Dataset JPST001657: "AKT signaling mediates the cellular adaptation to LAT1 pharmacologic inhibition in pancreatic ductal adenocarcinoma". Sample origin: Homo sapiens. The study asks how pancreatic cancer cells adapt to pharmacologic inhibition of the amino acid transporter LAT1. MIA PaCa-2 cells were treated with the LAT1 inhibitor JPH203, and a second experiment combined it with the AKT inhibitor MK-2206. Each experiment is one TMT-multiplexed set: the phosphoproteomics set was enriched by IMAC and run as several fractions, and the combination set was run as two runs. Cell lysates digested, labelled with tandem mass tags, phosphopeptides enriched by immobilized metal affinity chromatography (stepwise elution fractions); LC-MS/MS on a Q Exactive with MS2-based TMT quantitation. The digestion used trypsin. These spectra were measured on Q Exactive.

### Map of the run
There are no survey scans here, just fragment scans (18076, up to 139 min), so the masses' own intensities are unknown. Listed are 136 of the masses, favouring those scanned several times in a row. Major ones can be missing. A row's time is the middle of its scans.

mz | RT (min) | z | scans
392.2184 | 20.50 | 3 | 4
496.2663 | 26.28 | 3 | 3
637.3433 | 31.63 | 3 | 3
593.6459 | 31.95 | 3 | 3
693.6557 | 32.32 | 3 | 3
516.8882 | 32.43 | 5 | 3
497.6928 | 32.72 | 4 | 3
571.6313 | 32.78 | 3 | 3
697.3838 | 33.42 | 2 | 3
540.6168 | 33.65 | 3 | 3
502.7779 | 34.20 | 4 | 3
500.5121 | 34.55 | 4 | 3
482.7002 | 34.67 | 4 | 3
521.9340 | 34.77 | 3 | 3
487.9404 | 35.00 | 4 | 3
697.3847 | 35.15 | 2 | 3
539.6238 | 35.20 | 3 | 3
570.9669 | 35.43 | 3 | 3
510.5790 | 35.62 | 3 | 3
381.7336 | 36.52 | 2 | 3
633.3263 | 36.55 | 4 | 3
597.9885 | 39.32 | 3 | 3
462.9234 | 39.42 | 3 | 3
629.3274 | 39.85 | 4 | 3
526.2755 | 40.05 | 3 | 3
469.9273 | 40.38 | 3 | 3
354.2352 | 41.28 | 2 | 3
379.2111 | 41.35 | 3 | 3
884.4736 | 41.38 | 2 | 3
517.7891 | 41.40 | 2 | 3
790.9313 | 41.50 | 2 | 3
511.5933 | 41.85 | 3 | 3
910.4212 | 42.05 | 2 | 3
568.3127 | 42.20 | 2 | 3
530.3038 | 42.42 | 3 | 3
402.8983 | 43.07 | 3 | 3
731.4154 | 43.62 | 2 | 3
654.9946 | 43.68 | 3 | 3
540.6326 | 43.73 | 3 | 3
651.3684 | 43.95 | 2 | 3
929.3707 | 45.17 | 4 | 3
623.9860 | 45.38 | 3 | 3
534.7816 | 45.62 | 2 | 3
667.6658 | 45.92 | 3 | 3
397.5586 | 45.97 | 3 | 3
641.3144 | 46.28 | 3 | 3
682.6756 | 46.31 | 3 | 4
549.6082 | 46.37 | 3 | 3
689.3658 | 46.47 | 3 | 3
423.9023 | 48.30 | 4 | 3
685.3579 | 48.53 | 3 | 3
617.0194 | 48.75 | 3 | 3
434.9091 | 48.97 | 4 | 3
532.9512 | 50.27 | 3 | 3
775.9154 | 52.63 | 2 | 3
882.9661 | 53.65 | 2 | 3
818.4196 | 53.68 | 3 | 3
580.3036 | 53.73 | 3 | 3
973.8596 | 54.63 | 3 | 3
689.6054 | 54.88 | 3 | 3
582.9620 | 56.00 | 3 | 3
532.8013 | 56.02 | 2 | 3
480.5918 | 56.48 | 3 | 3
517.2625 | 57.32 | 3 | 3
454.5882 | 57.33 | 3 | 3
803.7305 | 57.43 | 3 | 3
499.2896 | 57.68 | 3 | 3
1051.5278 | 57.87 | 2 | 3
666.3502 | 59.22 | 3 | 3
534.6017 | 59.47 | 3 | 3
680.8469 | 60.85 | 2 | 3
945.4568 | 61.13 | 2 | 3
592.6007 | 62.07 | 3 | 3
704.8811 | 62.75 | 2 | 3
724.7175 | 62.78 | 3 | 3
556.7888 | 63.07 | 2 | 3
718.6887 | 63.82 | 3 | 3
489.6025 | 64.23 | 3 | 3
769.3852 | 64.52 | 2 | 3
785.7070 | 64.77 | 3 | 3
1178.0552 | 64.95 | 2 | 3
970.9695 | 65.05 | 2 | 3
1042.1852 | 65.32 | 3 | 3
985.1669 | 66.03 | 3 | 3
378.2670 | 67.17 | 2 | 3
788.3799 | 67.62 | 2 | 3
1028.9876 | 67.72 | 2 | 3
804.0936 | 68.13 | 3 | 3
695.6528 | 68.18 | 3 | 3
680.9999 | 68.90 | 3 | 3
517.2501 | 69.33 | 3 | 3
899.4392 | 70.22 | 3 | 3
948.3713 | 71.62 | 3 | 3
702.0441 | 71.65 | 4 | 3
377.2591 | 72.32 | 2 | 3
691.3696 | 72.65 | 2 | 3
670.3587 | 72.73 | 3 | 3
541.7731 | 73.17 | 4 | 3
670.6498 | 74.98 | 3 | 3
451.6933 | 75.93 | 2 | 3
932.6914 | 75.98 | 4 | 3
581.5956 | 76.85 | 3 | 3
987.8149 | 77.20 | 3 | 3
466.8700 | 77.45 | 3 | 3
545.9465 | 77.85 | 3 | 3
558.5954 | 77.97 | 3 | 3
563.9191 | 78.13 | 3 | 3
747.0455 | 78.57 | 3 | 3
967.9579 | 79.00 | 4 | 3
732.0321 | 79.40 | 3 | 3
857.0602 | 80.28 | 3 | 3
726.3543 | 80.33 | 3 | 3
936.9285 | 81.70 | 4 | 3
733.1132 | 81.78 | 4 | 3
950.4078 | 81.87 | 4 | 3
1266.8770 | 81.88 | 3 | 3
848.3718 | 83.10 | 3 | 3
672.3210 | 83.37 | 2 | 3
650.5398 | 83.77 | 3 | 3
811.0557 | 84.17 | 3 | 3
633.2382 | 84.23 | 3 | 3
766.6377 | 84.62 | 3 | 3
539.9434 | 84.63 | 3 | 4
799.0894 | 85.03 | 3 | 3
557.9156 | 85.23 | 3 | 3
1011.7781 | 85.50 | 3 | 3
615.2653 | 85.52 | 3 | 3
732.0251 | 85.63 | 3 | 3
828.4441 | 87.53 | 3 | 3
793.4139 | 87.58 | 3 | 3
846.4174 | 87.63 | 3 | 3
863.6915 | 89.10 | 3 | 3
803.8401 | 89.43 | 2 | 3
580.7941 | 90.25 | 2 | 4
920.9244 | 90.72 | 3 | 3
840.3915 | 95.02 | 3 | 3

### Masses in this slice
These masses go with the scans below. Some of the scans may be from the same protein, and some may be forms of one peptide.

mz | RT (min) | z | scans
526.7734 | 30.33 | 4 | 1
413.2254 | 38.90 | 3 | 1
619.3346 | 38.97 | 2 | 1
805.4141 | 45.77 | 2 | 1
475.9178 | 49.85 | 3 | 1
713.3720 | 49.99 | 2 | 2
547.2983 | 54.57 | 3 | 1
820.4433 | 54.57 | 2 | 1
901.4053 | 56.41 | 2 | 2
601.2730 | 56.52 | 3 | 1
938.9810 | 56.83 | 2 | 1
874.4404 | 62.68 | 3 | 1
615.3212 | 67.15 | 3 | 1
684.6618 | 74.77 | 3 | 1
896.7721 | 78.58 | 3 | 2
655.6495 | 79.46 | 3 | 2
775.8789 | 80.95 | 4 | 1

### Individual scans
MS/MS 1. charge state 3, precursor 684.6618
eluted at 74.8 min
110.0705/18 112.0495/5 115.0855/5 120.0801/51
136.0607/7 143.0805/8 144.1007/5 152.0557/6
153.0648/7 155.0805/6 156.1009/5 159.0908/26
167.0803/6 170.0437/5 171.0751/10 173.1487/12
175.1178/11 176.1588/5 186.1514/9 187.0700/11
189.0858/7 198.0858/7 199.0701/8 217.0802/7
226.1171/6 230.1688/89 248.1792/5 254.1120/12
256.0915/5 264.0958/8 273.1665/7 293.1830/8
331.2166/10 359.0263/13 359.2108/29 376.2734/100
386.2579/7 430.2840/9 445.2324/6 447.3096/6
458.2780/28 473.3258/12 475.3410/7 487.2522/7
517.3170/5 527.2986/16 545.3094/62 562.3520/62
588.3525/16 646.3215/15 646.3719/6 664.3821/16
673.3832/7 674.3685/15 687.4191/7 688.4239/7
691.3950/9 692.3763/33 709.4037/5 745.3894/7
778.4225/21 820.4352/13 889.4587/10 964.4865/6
Ions assigned: 376.2734 y1 | 230.1688 whole tag | 562.3520 y2 | 545.3094 b3 | 120.0801 immonium F | 692.3763 b4 | 359.2108 b1 | 458.2780 b2 | 159.0908 immonium W | 778.4225 y4 | 527.2986 b3-H2O | 664.3821 a4 | 674.3685 b4-H2O | 820.4352 b5 | 187.0700 GE internal | 889.4587 b6-H3PO4 | 331.2166 a1 | 691.3950 y3 | 430.2840 a2 | 199.0701 ES-H2O internal | 217.0802 ES internal | 189.0858 ES-CO internal | 273.1665 y2-NH3(2+) | 673.3832 y3-H2O | 445.2324 y5-H2O(2+) | 964.4865 y6 | 517.3170 a3
Peptide call: [TMT6plex]-EVSFQS[Phospho]TGESEWK[TMT6plex]
Posterior probability: 90%
Other possibilities: [TMT6plex]-EVSFQST[Phospho]GESEWK[TMT6plex] (confidence 10%)

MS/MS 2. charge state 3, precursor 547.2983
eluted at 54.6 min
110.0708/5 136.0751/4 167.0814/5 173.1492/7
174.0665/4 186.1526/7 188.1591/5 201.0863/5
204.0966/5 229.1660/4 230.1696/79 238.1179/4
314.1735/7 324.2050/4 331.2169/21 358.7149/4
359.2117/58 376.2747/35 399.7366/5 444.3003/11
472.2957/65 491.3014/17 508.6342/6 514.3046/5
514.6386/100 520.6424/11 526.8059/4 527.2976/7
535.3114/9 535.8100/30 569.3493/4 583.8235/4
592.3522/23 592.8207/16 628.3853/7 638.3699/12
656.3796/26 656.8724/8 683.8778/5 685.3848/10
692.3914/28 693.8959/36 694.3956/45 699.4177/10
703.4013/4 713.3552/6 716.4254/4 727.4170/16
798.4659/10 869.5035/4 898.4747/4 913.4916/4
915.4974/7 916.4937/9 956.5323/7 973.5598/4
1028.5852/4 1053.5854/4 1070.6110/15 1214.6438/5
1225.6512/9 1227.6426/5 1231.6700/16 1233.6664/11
Ions assigned: 514.6386 precursor-H3PO4(3+) | 230.1696 whole tag | 472.2957 b2 | 359.2117 b1 | 376.2747 y1 | 535.8100 y8-H3PO4(2+) | 656.3796 b4 | 592.3522 y9-H3PO4(2+) | 331.2169 a1 | 491.3014 y2 | 727.4170 b5 | 1070.6110 y8-H3PO4 | 638.3699 b4-H2O | 444.3003 a2 | 699.4177 a5 | 628.3853 a4 | 716.4254 y4-H3PO4 | 324.2050 y3(2+) | 583.8235 b9-H3PO4(2+) | 973.5598 y7-H3PO4 | 358.7149 y4-H3PO4(2+) | 569.3493 b3
Peptide call: [TMT6plex]-ELPSAVS[Phospho]RDK[TMT6plex]
Posterior probability: 99%

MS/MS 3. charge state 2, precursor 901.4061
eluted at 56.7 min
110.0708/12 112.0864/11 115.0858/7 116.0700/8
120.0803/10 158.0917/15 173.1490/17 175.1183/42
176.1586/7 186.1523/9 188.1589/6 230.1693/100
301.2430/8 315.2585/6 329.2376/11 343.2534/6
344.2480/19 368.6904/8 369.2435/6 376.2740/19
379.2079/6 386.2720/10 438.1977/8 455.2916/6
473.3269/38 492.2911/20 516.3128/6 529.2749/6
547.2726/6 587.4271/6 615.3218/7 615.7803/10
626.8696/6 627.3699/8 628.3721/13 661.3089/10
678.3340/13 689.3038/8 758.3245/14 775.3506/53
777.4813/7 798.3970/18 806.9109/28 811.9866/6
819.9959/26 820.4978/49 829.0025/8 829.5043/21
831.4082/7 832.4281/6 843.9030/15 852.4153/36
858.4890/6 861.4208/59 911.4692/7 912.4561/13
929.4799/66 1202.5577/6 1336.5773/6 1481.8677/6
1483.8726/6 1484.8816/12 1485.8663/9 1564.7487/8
Ions assigned: 230.1693 whole tag | 929.4799 y8 | 775.3506 b4-H3PO4 | 175.1183 y1 | 852.4153 precursor-H3PO4(2+) | 492.2911 y4 | 158.0917 y1-NH3 | 678.3340 a3 | 912.4561 y8-NH3 | 112.0864 immonium R-NH3 | 386.2720 b1 | 120.0803 immonium F | 689.3038 b3-NH3 | 438.1977 PPNE internal | 911.4692 y8-H2O | 379.2079 y3 | 529.2749 b2-NH3 | 832.4281 y7
Peptide call: [TMT6plex]-RC[Carbamidomethyl]C[Carbamidomethyl]S[Phospho]PPNELGFR
Posterior probability: 99%

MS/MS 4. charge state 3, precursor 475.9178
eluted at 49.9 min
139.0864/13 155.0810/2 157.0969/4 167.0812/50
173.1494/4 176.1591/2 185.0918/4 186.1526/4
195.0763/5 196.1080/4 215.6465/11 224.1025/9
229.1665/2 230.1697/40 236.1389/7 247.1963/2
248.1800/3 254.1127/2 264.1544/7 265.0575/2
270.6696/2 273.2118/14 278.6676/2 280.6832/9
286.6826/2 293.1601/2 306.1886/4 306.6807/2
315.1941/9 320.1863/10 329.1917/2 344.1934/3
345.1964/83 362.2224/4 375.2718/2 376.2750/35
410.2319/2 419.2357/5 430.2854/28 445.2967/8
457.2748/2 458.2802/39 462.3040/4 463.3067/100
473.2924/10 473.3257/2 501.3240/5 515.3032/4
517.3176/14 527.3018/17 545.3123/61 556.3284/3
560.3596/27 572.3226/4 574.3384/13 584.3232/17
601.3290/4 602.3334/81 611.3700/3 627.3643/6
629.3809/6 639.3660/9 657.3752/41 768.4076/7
Ions assigned: 463.3067 y2 | 345.1964 b1 | 602.3334 b4 | 545.3123 b3 | 167.0812 PS-H2O internal | 230.1697 whole tag | 458.2802 b2 | 376.2750 y1 | 430.2854 a2 | 560.3596 y3 | 527.3018 b3-H2O | 584.3232 b4-H2O | 517.3176 a3 | 574.3384 a4 | 280.6832 y3(2+) | 315.1941 y4-H3PO4(2+) | 445.2967 y2-H2O | 768.4076 b6-H3PO4 | 629.3809 y4-H3PO4 | 157.0969 PS-CO internal | 185.0918 PS internal | 155.0810 GP internal | 265.0575 PS[Phospho] internal
Peptide call: [TMT6plex]-DISGPS[Phospho]PSK[TMT6plex]
Posterior probability: 99%

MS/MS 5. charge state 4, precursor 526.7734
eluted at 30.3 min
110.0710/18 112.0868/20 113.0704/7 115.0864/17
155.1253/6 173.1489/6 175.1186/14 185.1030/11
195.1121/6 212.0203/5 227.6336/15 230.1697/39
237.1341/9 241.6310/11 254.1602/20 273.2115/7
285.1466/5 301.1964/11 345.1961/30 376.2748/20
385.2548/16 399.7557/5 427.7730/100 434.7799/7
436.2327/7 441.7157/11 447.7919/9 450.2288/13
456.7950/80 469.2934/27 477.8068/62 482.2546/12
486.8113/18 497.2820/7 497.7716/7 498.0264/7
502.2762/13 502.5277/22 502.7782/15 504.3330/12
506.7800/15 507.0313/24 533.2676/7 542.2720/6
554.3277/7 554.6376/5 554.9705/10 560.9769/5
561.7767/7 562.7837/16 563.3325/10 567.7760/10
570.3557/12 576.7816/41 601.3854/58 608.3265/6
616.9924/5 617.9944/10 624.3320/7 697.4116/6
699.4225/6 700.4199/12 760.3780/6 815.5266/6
Ions assigned: 427.7730 y5(2+) | 601.3854 y3 | 576.7816 b9-H3PO4(2+) | 230.1697 whole tag | 345.1961 b1 | 502.5277 precursor-H3PO4(4+) 13C | 112.0868 immonium R-NH3 | 376.2748 y1 | 110.0710 immonium H | 502.7782 precursor-H3PO4(4+) 13C2 | 450.2288 b6(2+) | 502.2762 precursor-H3PO4(4+) | 504.3330 y2 | 482.2546 b2 | 301.1964 y3(2+) | 241.6310 b2(2+) | 441.7157 b6-NH3(2+) | 554.3277 y8-H3PO4(2+) | 533.2676 b8-H2O(2+) | 542.2720 b8(2+) | 285.1466 b3(2+)
Peptide call: [TMT6plex]-DHSSSRPSS[Phospho]PRPQK[TMT6plex]
Posterior probability: 98%

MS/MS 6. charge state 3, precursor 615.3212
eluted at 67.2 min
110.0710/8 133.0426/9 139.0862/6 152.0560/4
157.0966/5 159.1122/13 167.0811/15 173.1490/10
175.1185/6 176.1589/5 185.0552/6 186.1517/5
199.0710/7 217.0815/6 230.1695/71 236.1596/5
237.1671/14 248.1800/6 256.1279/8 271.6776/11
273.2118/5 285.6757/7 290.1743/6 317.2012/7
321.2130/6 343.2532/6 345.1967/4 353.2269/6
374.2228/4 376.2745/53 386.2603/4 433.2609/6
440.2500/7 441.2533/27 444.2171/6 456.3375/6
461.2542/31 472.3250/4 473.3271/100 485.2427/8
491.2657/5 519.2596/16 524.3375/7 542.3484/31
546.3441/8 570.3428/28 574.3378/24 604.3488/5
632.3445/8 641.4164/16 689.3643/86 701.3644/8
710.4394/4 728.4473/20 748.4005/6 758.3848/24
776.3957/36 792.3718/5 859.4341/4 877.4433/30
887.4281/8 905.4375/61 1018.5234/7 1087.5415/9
Ions assigned: 473.3271 y2 | 689.3643 b5 | 230.1695 whole tag | 905.4375 b7 | 376.2745 y1 | 776.3957 b6 | 461.2542 b3 | 542.3484 y3-H3PO4 | 877.4433 a7 | 574.3378 b4 | 758.3848 b6-H2O | 728.4473 y5-H3PO4 | 641.4164 y4-H3PO4 | 237.1671 y2(2+) | 271.6776 y3-H3PO4(2+) | 1087.5415 b9-H2O | 887.4281 b7-H2O | 546.3441 a4 | 199.0710 SE-H2O internal | 1018.5234 b8 | 317.2012 b1 | 321.2130 y4-H3PO4(2+) | 433.2609 a3 | 748.4005 a6 | 217.0815 SE internal | 374.2228 b2
Peptide call: [TMT6plex]-SGSLDSELSVS[Phospho]PK[TMT6plex]
Posterior probability: 99%

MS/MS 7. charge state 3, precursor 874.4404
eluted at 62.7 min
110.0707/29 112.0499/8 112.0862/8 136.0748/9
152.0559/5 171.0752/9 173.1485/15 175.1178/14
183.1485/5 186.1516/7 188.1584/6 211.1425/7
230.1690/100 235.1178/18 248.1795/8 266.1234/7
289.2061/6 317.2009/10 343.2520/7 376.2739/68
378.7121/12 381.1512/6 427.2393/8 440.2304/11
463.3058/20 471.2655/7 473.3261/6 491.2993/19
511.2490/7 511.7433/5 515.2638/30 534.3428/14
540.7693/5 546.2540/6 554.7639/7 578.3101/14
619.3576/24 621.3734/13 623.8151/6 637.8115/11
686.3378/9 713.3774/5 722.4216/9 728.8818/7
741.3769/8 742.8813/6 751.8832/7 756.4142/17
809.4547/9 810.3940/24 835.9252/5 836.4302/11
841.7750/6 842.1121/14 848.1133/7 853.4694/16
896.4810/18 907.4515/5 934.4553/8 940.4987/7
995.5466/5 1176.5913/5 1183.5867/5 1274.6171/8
Ions assigned: 230.1690 whole tag | 376.2739 y1 | 515.2638 b3-H3PO4 | 110.0707 immonium H | 619.3576 y3 | 491.2993 y2 | 756.4142 y4 | 853.4694 y5 | 842.1121 precursor-H3PO4(3+) 13C | 378.7121 y4(2+) | 637.8115 b9-H3PO4(2+) | 317.2009 b1 | 686.3378 b10-H3PO4(2+) | 112.0862 immonium R-NH3 | 427.2393 y5(2+) | 1274.6171 b9-H3PO4 | 940.4987 y6 | 289.2061 a1 | 381.1512 HQD internal | 742.8813 b11-H3PO4(2+) | 841.7750 precursor-H3PO4(3+) | 835.9252 b13-H3PO4(2+)
Peptide call: [TMT6plex]-SES[Phospho]PFRETEPLVSPHQDK[TMT6plex]
Posterior probability: 95%

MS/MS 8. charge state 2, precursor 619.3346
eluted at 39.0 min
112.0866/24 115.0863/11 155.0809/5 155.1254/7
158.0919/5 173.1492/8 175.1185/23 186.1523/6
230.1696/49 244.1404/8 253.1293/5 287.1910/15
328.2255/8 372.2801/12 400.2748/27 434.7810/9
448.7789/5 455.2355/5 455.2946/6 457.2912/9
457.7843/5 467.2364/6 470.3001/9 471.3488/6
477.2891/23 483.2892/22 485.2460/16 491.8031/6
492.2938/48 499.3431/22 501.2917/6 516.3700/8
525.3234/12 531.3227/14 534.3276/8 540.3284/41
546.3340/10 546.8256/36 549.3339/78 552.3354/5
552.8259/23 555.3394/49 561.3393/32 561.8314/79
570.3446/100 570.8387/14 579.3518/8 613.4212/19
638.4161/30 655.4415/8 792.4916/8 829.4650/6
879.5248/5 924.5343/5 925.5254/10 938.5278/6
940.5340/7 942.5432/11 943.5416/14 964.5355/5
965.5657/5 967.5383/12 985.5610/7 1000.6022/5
Ions assigned: 570.3446 precursor-H3PO4(2+) | 230.1696 whole tag | 638.4161 b4-NH3 | 400.2748 b2 | 112.0866 immonium R-NH3 | 175.1185 y1 | 483.2892 b8-H3PO4(2+) | 499.3431 b3 | 485.2460 y5-H3PO4 | 287.1910 b1 | 372.2801 a2 | 328.2255 b4(2+) | 655.4415 b4 | 244.1404 y2-H3PO4 | 792.4916 b6-NH3 | 471.3488 a3 | 467.2364 y8-H2O(2+) | 448.7789 b7(2+) | 158.0919 y1-NH3 | 965.5657 b8-H3PO4 | 879.5248 b7-NH3
Peptide call: [TMT6plex]-GLVRPGSS[Phospho]R
Posterior probability: 99%

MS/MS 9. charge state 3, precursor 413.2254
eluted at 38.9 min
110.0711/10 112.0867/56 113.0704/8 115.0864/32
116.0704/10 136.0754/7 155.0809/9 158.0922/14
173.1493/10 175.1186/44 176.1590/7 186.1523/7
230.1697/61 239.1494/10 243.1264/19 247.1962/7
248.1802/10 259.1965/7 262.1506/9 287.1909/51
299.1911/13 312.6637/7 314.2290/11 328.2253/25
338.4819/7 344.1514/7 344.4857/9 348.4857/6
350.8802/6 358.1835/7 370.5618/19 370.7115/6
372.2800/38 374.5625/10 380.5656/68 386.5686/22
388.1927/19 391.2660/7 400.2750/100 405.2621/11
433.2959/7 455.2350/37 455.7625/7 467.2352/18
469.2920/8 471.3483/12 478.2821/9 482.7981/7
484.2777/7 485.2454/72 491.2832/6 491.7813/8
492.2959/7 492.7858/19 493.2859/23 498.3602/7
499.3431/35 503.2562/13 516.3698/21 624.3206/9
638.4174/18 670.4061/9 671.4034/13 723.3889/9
Same neutral mass as scan 8, in a different charge state and at about the same time. A modification may sit on another residue here, which would move the fragments between the two sites. Recurring here: scan 8's b1, b2, b3, b4(2+) and y1.
Ions assigned: 400.2750 b2 | 485.2454 y5-H3PO4 | 380.5656 precursor-H3PO4(3+) | 230.1697 whole tag | 112.0867 immonium R-NH3 | 287.1909 b1 | 175.1186 y1 | 372.2800 a2 | 499.3431 b3 | 328.2253 b4(2+) | 388.1927 y4-H3PO4 | 243.1264 y5-H3PO4(2+) | 638.4174 b4-NH3 | 467.2352 y8-H2O(2+) | 158.0922 y1-NH3 | 471.3483 a3 | 405.2621 b6(2+) | 262.1506 y2 | 155.0809 PG internal | 259.1965 a1 | 370.7115 y7-H3PO4(2+)
Peptide call: [TMT6plex]-GLVRPGS[Phospho]SR
Posterior probability: 65%
Other possibilities: [TMT6plex]-GLVRPGSS[Phospho]R (confidence 35%)

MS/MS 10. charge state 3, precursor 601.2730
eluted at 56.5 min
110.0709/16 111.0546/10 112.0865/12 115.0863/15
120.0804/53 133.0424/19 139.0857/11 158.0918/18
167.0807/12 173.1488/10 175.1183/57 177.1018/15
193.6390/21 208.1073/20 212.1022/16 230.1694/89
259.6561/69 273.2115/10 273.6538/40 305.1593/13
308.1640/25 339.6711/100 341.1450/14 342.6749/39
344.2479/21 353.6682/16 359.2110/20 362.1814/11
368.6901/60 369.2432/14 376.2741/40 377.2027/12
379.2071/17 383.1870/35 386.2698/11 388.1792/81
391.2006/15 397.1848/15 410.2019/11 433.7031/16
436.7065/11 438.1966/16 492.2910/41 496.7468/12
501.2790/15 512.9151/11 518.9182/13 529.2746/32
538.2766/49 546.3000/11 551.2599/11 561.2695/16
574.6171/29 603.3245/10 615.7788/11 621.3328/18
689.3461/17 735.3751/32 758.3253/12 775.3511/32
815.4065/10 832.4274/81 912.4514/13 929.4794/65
Same neutral mass as scan 3, at another charge and at about the same time. Shared peaks include that scan's b1, y1, y3, y4, y7 and y8.
Ions assigned: 230.1694 whole tag | 832.4274 y7 | 388.1792 b4-H3PO4(2+) | 929.4794 y8 | 175.1183 y1 | 120.0804 immonium F | 492.2910 y4 | 273.6538 b2(2+) | 735.3751 y6 | 775.3511 b4-H3PO4 | 529.2746 b2-NH3 | 193.6390 b1(2+) | 133.0424 immonium C(cam) | 158.0918 y1-NH3 | 621.3328 y5 | 379.2071 y3 | 353.6682 b3(2+) | 212.1022 PN internal | 438.1966 PPNE internal | 341.1450 PNE internal | 305.1593 y2-NH3 | 912.4514 y8-NH3 | 112.0865 immonium R-NH3 | 546.3000 b2 | 386.2698 b1 | 362.1814 y3-NH3 | 436.7065 b5-H3PO4(2+) | 815.4065 y7-NH3 | 603.3245 y5-H2O
Peptide call: [TMT6plex]-RC[Carbamidomethyl]C[Carbamidomethyl]S[Phospho]PPNELGFR
Posterior probability: 99%

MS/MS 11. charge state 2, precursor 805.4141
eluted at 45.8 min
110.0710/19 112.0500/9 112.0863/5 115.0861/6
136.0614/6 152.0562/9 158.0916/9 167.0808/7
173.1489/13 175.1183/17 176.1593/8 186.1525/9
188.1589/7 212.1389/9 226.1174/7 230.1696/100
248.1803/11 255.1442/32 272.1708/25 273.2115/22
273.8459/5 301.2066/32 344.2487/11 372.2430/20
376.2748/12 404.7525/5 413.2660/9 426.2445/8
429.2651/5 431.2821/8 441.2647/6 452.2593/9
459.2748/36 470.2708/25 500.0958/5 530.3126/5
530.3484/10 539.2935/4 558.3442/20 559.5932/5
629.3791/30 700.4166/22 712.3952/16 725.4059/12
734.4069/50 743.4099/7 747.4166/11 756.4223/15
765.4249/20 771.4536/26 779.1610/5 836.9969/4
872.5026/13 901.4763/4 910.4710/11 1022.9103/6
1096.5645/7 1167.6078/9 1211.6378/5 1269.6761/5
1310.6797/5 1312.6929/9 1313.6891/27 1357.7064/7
Ions assigned: 230.1696 whole tag | 459.2748 b3 | 301.2066 b1 | 255.1442 y2-NH3 | 629.3791 b5 | 771.4536 b7 | 470.2708 y4 | 272.1708 y2 | 700.4166 b6 | 273.2115 a1 | 558.3442 b4 | 372.2430 b2 | 175.1183 y1 | 756.4223 precursor-H3PO4(2+) | 872.5026 b8 | 344.2487 a2 | 530.3484 a4 | 158.0916 y1-NH3 | 452.2593 y4-H2O | 431.2821 a3 | 441.2647 b3-H2O | 1211.6378 y13-H3PO4 | 112.0863 immonium R-NH3 | 539.2935 y5-H3PO4
Peptide call: [TMT6plex]-AASVAAATTS[Phospho]PTPR
Posterior probability: 95%

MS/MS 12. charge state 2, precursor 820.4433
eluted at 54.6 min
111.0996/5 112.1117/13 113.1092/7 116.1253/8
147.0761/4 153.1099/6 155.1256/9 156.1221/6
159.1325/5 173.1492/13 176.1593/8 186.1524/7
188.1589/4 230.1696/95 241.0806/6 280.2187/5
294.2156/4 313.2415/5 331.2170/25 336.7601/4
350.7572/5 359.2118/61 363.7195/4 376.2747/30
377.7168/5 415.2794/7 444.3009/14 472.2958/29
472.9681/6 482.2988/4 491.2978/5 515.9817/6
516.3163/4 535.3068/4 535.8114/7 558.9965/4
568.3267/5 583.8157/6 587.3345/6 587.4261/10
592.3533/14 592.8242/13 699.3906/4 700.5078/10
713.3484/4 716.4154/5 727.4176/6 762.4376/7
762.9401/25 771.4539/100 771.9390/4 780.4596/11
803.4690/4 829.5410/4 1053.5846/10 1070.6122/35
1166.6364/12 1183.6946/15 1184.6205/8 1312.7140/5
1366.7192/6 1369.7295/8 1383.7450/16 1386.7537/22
Same neutral mass as scan 2, at another charge and at about the same time. The peaks in common include scan 2's b1, b2, b5, y1 and y2.
Ions assigned: 771.4539 precursor-H3PO4(2+) | 230.1696 whole tag | 359.2118 b1 | 1070.6122 y8-H3PO4 | 376.2747 y1 | 472.2958 b2 | 331.2170 a1 | 1183.6946 y9-H3PO4 | 592.3533 y9-H3PO4(2+) | 444.3009 a2 | 1166.6364 b9-H3PO4 | 535.8114 y8-H3PO4(2+) | 727.4176 b5 | 583.8157 b9-H3PO4(2+) | 491.2978 y2
Peptide call: [TMT6plex]-ELPSAVS[Phospho]RDK[TMT6plex]
Posterior probability: 95%

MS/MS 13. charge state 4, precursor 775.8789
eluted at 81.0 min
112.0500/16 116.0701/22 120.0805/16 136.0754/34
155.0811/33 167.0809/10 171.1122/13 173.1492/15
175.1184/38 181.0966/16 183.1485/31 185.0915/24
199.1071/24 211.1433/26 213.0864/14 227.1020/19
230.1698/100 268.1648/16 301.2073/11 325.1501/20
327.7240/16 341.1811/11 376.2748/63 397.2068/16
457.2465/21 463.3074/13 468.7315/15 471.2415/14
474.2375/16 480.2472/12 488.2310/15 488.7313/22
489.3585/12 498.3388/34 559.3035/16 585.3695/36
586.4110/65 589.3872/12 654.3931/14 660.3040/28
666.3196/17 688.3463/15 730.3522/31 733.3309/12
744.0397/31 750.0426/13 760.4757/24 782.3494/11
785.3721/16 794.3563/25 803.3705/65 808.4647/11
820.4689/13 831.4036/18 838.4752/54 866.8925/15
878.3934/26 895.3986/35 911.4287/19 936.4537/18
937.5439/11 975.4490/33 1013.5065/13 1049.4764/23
Ions assigned: 230.1698 whole tag | 803.3705 b6 | 175.1184 y1 | 975.4490 y9 | 878.3934 y8 | 488.7313 y9(2+) 13C | 325.1501 y6-NH3(2+) | 666.3196 y6 | 559.3035 b4 | 120.0805 immonium F | 488.2310 y9(2+) | 688.3463 b5 | 1013.5065 b8 | 301.2073 b1
Peptide call: [TMT6plex]-AGSNEDPILAPSGT[Phospho]PPPTIPPDETFGGR via the M+1 peak
Posterior probability: 50%
Other possibilities: [TMT6plex]-AGSNEDPILAPS[Phospho]GTPPPTIPPDETFGGR via the M+1 peak (confidence 20%); [TMT6plex]-AGSNEDPILAPSGTPPPT[Phospho]IPPDETFGGR via the M+1 peak (confidence 15%)

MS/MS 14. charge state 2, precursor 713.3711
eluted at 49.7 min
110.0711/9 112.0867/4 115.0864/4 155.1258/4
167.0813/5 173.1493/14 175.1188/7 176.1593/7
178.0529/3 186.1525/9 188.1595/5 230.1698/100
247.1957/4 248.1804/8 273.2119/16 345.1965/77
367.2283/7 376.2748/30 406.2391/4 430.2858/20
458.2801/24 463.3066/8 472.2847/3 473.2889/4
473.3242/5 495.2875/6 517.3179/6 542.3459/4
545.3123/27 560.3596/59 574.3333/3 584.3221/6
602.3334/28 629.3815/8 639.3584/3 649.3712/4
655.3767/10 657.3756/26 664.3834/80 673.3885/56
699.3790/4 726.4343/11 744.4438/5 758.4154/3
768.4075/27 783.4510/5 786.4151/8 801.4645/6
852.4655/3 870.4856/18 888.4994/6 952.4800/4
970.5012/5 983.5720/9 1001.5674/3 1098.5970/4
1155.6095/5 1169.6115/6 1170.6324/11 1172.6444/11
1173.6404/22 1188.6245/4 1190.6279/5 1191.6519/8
Same neutral mass as scan 4, at another charge and at about the same time. Recurring here: scan 4's b1, b2, b3, b4, y1, y2 and y3.
Ions assigned: 230.1698 whole tag | 664.3834 precursor-H3PO4(2+) | 345.1965 b1 | 560.3596 y3 | 376.2748 y1 | 602.3334 b4 | 768.4075 b6-H3PO4 | 545.3123 b3 | 458.2801 b2 | 430.2858 a2 | 870.4856 y7-H3PO4 | 726.4343 y5-H3PO4 | 983.5720 y8-H3PO4 | 463.3066 y2 | 629.3815 y4-H3PO4 | 517.3179 a3 | 584.3221 b4-H2O | 783.4510 y6-H3PO4 | 542.3459 y3-H2O | 699.3790 b5
Peptide call: [TMT6plex]-DISGPS[Phospho]PSK[TMT6plex]
Posterior probability: 99%

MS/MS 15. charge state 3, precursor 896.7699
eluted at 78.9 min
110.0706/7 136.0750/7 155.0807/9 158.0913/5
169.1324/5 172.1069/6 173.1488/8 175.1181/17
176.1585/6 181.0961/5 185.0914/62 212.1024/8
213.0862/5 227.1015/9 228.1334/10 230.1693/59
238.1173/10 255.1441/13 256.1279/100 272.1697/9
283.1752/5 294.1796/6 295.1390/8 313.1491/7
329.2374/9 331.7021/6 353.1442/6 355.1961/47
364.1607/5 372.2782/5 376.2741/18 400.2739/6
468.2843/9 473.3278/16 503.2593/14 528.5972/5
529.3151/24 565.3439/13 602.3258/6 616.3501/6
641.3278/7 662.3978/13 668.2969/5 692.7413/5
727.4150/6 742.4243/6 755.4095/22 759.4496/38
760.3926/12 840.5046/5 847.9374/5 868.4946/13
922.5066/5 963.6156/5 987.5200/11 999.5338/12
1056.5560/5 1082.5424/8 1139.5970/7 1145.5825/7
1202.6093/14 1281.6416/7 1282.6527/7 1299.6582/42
Ions assigned: 256.1279 b3 | 185.0914 b2 | 355.1961 b4 | 1299.6582 y15 | 175.1181 y1 | 1202.6093 y14 | 503.2593 y5 | 255.1441 y2-NH3 | 760.3926 y8 | 987.5200 y11 | 228.1334 a3 | 238.1173 b3-H2O | 155.0807 GP internal | 272.1697 y2 | 468.2843 b5 | 212.1024 PGG internal | 1282.6527 y15-H2O 13C | 1145.5825 y13 | 1281.6416 y15-H2O | 641.3278 y15-H2O(2+) | 313.1491 GPSA internal | 602.3258 y6 | 158.0913 y1-NH3
Peptide call: [Acetyl]-AAAVLS[Phospho]GPSAGSAAGVPGGTGGLSAVSSGPR
Posterior probability: 35%
Other possibilities: [Acetyl]-AAAVLSGPS[Phospho]AGSAAGVPGGTGGLSAVSSGPR (confidence 30%); [Acetyl]-AAAVLSGPSAGS[Phospho]AAGVPGGTGGLSAVSSGPR (confidence 20%)

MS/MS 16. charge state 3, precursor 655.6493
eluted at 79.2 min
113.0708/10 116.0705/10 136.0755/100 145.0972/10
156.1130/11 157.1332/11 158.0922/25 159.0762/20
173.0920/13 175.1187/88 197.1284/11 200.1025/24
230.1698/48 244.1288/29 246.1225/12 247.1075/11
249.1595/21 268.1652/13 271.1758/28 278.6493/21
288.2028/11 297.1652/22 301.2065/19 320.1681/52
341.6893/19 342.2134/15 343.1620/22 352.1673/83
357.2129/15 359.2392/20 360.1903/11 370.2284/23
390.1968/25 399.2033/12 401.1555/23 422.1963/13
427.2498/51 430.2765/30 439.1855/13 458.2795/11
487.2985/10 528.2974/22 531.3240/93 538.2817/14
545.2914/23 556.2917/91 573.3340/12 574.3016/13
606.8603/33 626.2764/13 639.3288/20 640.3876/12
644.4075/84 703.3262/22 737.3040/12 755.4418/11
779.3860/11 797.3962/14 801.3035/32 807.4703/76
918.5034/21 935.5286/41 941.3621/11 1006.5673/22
Ions assigned: 136.0755 immonium Y | 531.3240 y5 | 556.2917 b4-H3PO4 | 175.1187 y1 | 644.4075 y6 | 807.4703 y7 | 427.2498 b3-H3PO4 | 230.1698 whole tag | 935.5286 y8 | 801.3035 b5 | 430.2765 y4 | 244.1288 TAA internal | 271.1758 y2-NH3 | 158.0922 y1-NH3 | 200.1025 AQ internal | 370.2284 b2-H3PO4 | 703.3262 b5-H3PO4 | 1006.5673 y9 | 918.5034 y8-NH3 | 359.2392 y3 | 159.0762 AS internal | 301.2065 b1 | 342.2134 y3-NH3 | 357.2129 ITAA internal | 173.0920 TA internal | 737.3040 b5-CH4SO | 941.3621 b7-H2O | 288.2028 y2 | 145.0972 TA-CO internal
Peptide call: [TMT6plex]-AS[Phospho]GEM[Oxidation]ASAQYITAALR
Posterior probability: 99%

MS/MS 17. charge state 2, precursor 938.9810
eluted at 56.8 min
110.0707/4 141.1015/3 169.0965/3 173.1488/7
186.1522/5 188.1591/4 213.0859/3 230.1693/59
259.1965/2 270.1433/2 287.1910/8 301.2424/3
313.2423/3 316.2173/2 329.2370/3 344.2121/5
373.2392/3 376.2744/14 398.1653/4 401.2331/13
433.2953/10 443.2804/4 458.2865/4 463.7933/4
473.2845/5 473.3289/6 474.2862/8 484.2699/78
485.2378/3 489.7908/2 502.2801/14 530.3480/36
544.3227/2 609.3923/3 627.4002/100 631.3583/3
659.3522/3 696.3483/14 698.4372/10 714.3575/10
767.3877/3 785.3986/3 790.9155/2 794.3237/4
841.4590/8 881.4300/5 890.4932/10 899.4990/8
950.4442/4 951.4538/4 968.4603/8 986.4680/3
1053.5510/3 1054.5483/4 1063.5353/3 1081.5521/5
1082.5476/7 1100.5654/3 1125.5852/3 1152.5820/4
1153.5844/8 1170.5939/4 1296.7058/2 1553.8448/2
Ions assigned: 627.4002 y4 | 484.2699 b4-H2O | 230.1693 whole tag | 530.3480 y3 | 376.2744 y1 | 696.3483 b6-H2O | 502.2801 b4 | 401.2331 b3 | 698.4372 y5 | 433.2953 y2 | 714.3575 b6 | 968.4603 b9-H3PO4 | 474.2862 a4 | 287.1910 b1 | 1081.5521 b10-H3PO4 | 881.4300 b8-H2O | 344.2121 b2 | 398.1653 PDAN internal | 1152.5820 b11-H3PO4 | 141.1015 AP-CO internal | 609.3923 y4-H2O | 213.0859 PD internal | 169.0965 AP internal | 373.2392 a3 | 785.3986 b7 | 259.1965 a1 | 316.2173 a2
Peptide call: [TMT6plex]-GGGTPDANS[Phospho]LAPPGK[TMT6plex]
Posterior probability: 90%
Other possibilities: [TMT6plex]-GGGT[Phospho]PDANSLAPPGK[TMT6plex] (confidence 10%)

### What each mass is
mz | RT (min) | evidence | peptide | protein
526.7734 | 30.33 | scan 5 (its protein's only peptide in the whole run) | [TMT6plex]-DHSSSRPSS[Phospho]PRPQK[TMT6plex] | BTBD10 (rests on one peptide)
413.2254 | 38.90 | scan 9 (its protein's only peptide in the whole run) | [TMT6plex]-GLVRPGS[Phospho]SR (site uncertain) | YLPM1 (rests on one peptide)
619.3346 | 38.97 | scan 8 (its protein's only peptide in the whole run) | [TMT6plex]-GLVRPGSS[Phospho]R | YLPM1 (rests on one peptide)
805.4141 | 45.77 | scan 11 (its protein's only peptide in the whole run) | [TMT6plex]-AASVAAATTS[Phospho]PTPR | ZNF652 (rests on one peptide)
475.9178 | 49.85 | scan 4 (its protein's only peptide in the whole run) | [TMT6plex]-DISGPS[Phospho]PSK[TMT6plex] | APIP (rests on one peptide)
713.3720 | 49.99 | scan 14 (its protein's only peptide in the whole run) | [TMT6plex]-DISGPS[Phospho]PSK[TMT6plex] | APIP (rests on one peptide)
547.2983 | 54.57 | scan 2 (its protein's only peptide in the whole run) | [TMT6plex]-ELPSAVS[Phospho]RDK[TMT6plex] | DNM1L (rests on one peptide)
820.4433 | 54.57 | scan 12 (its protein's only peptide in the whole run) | [TMT6plex]-ELPSAVS[Phospho]RDK[TMT6plex] | DNM1L (rests on one peptide)
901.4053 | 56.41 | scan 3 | [TMT6plex]-RC[Carbamidomethyl]C[Carbamidomethyl]S[Phospho]PPNELGFR | SETD2
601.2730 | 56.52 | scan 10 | [TMT6plex]-RC[Carbamidomethyl]C[Carbamidomethyl]S[Phospho]PPNELGFR | SETD2
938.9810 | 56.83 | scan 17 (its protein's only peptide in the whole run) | [TMT6plex]-GGGTPDANS[Phospho]LAPPGK[TMT6plex] (site uncertain) | PYGO2 (rests on one peptide)
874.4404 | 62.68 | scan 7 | [TMT6plex]-SES[Phospho]PFRETEPLVSPHQDK[TMT6plex] | SETD2
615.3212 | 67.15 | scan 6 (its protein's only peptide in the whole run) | [TMT6plex]-SGSLDSELSVS[Phospho]PK[TMT6plex] | AKAP13 (rests on one peptide)
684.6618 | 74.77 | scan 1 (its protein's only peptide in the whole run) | [TMT6plex]-EVSFQS[Phospho]TGESEWK[TMT6plex] (site uncertain) | C1QBP (rests on one peptide)
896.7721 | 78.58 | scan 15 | [Acetyl]-AAAVLS[Phospho]GPSAGSAAGVPGGTGGLSAVSSGPR (site uncertain) | PELP1
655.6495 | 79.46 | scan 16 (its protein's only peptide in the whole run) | [TMT6plex]-AS[Phospho]GEM[Oxidation]ASAQYITAALR | USP14 (rests on one peptide)
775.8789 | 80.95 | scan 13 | [TMT6plex]-AGSNEDPILAPSGT[Phospho]PPPTIPPDETFGGR via the M+1 peak (site uncertain) | PELP1

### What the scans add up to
- Scans 3, 7 and 10: 2 peptides of Histone-lysine N-methyltransferase SETD2 (SETD2, Q9BYW2). These scans cover residues 529-540 and 742-759 of its 2564 residues.
- Scans 13 and 15: 2 peptides of Proline-, glutamic acid- and leucine-rich protein 1 (PELP1, Q8IZL8). These scans cover residues 2-32 and 732-759 of its 1130 residues.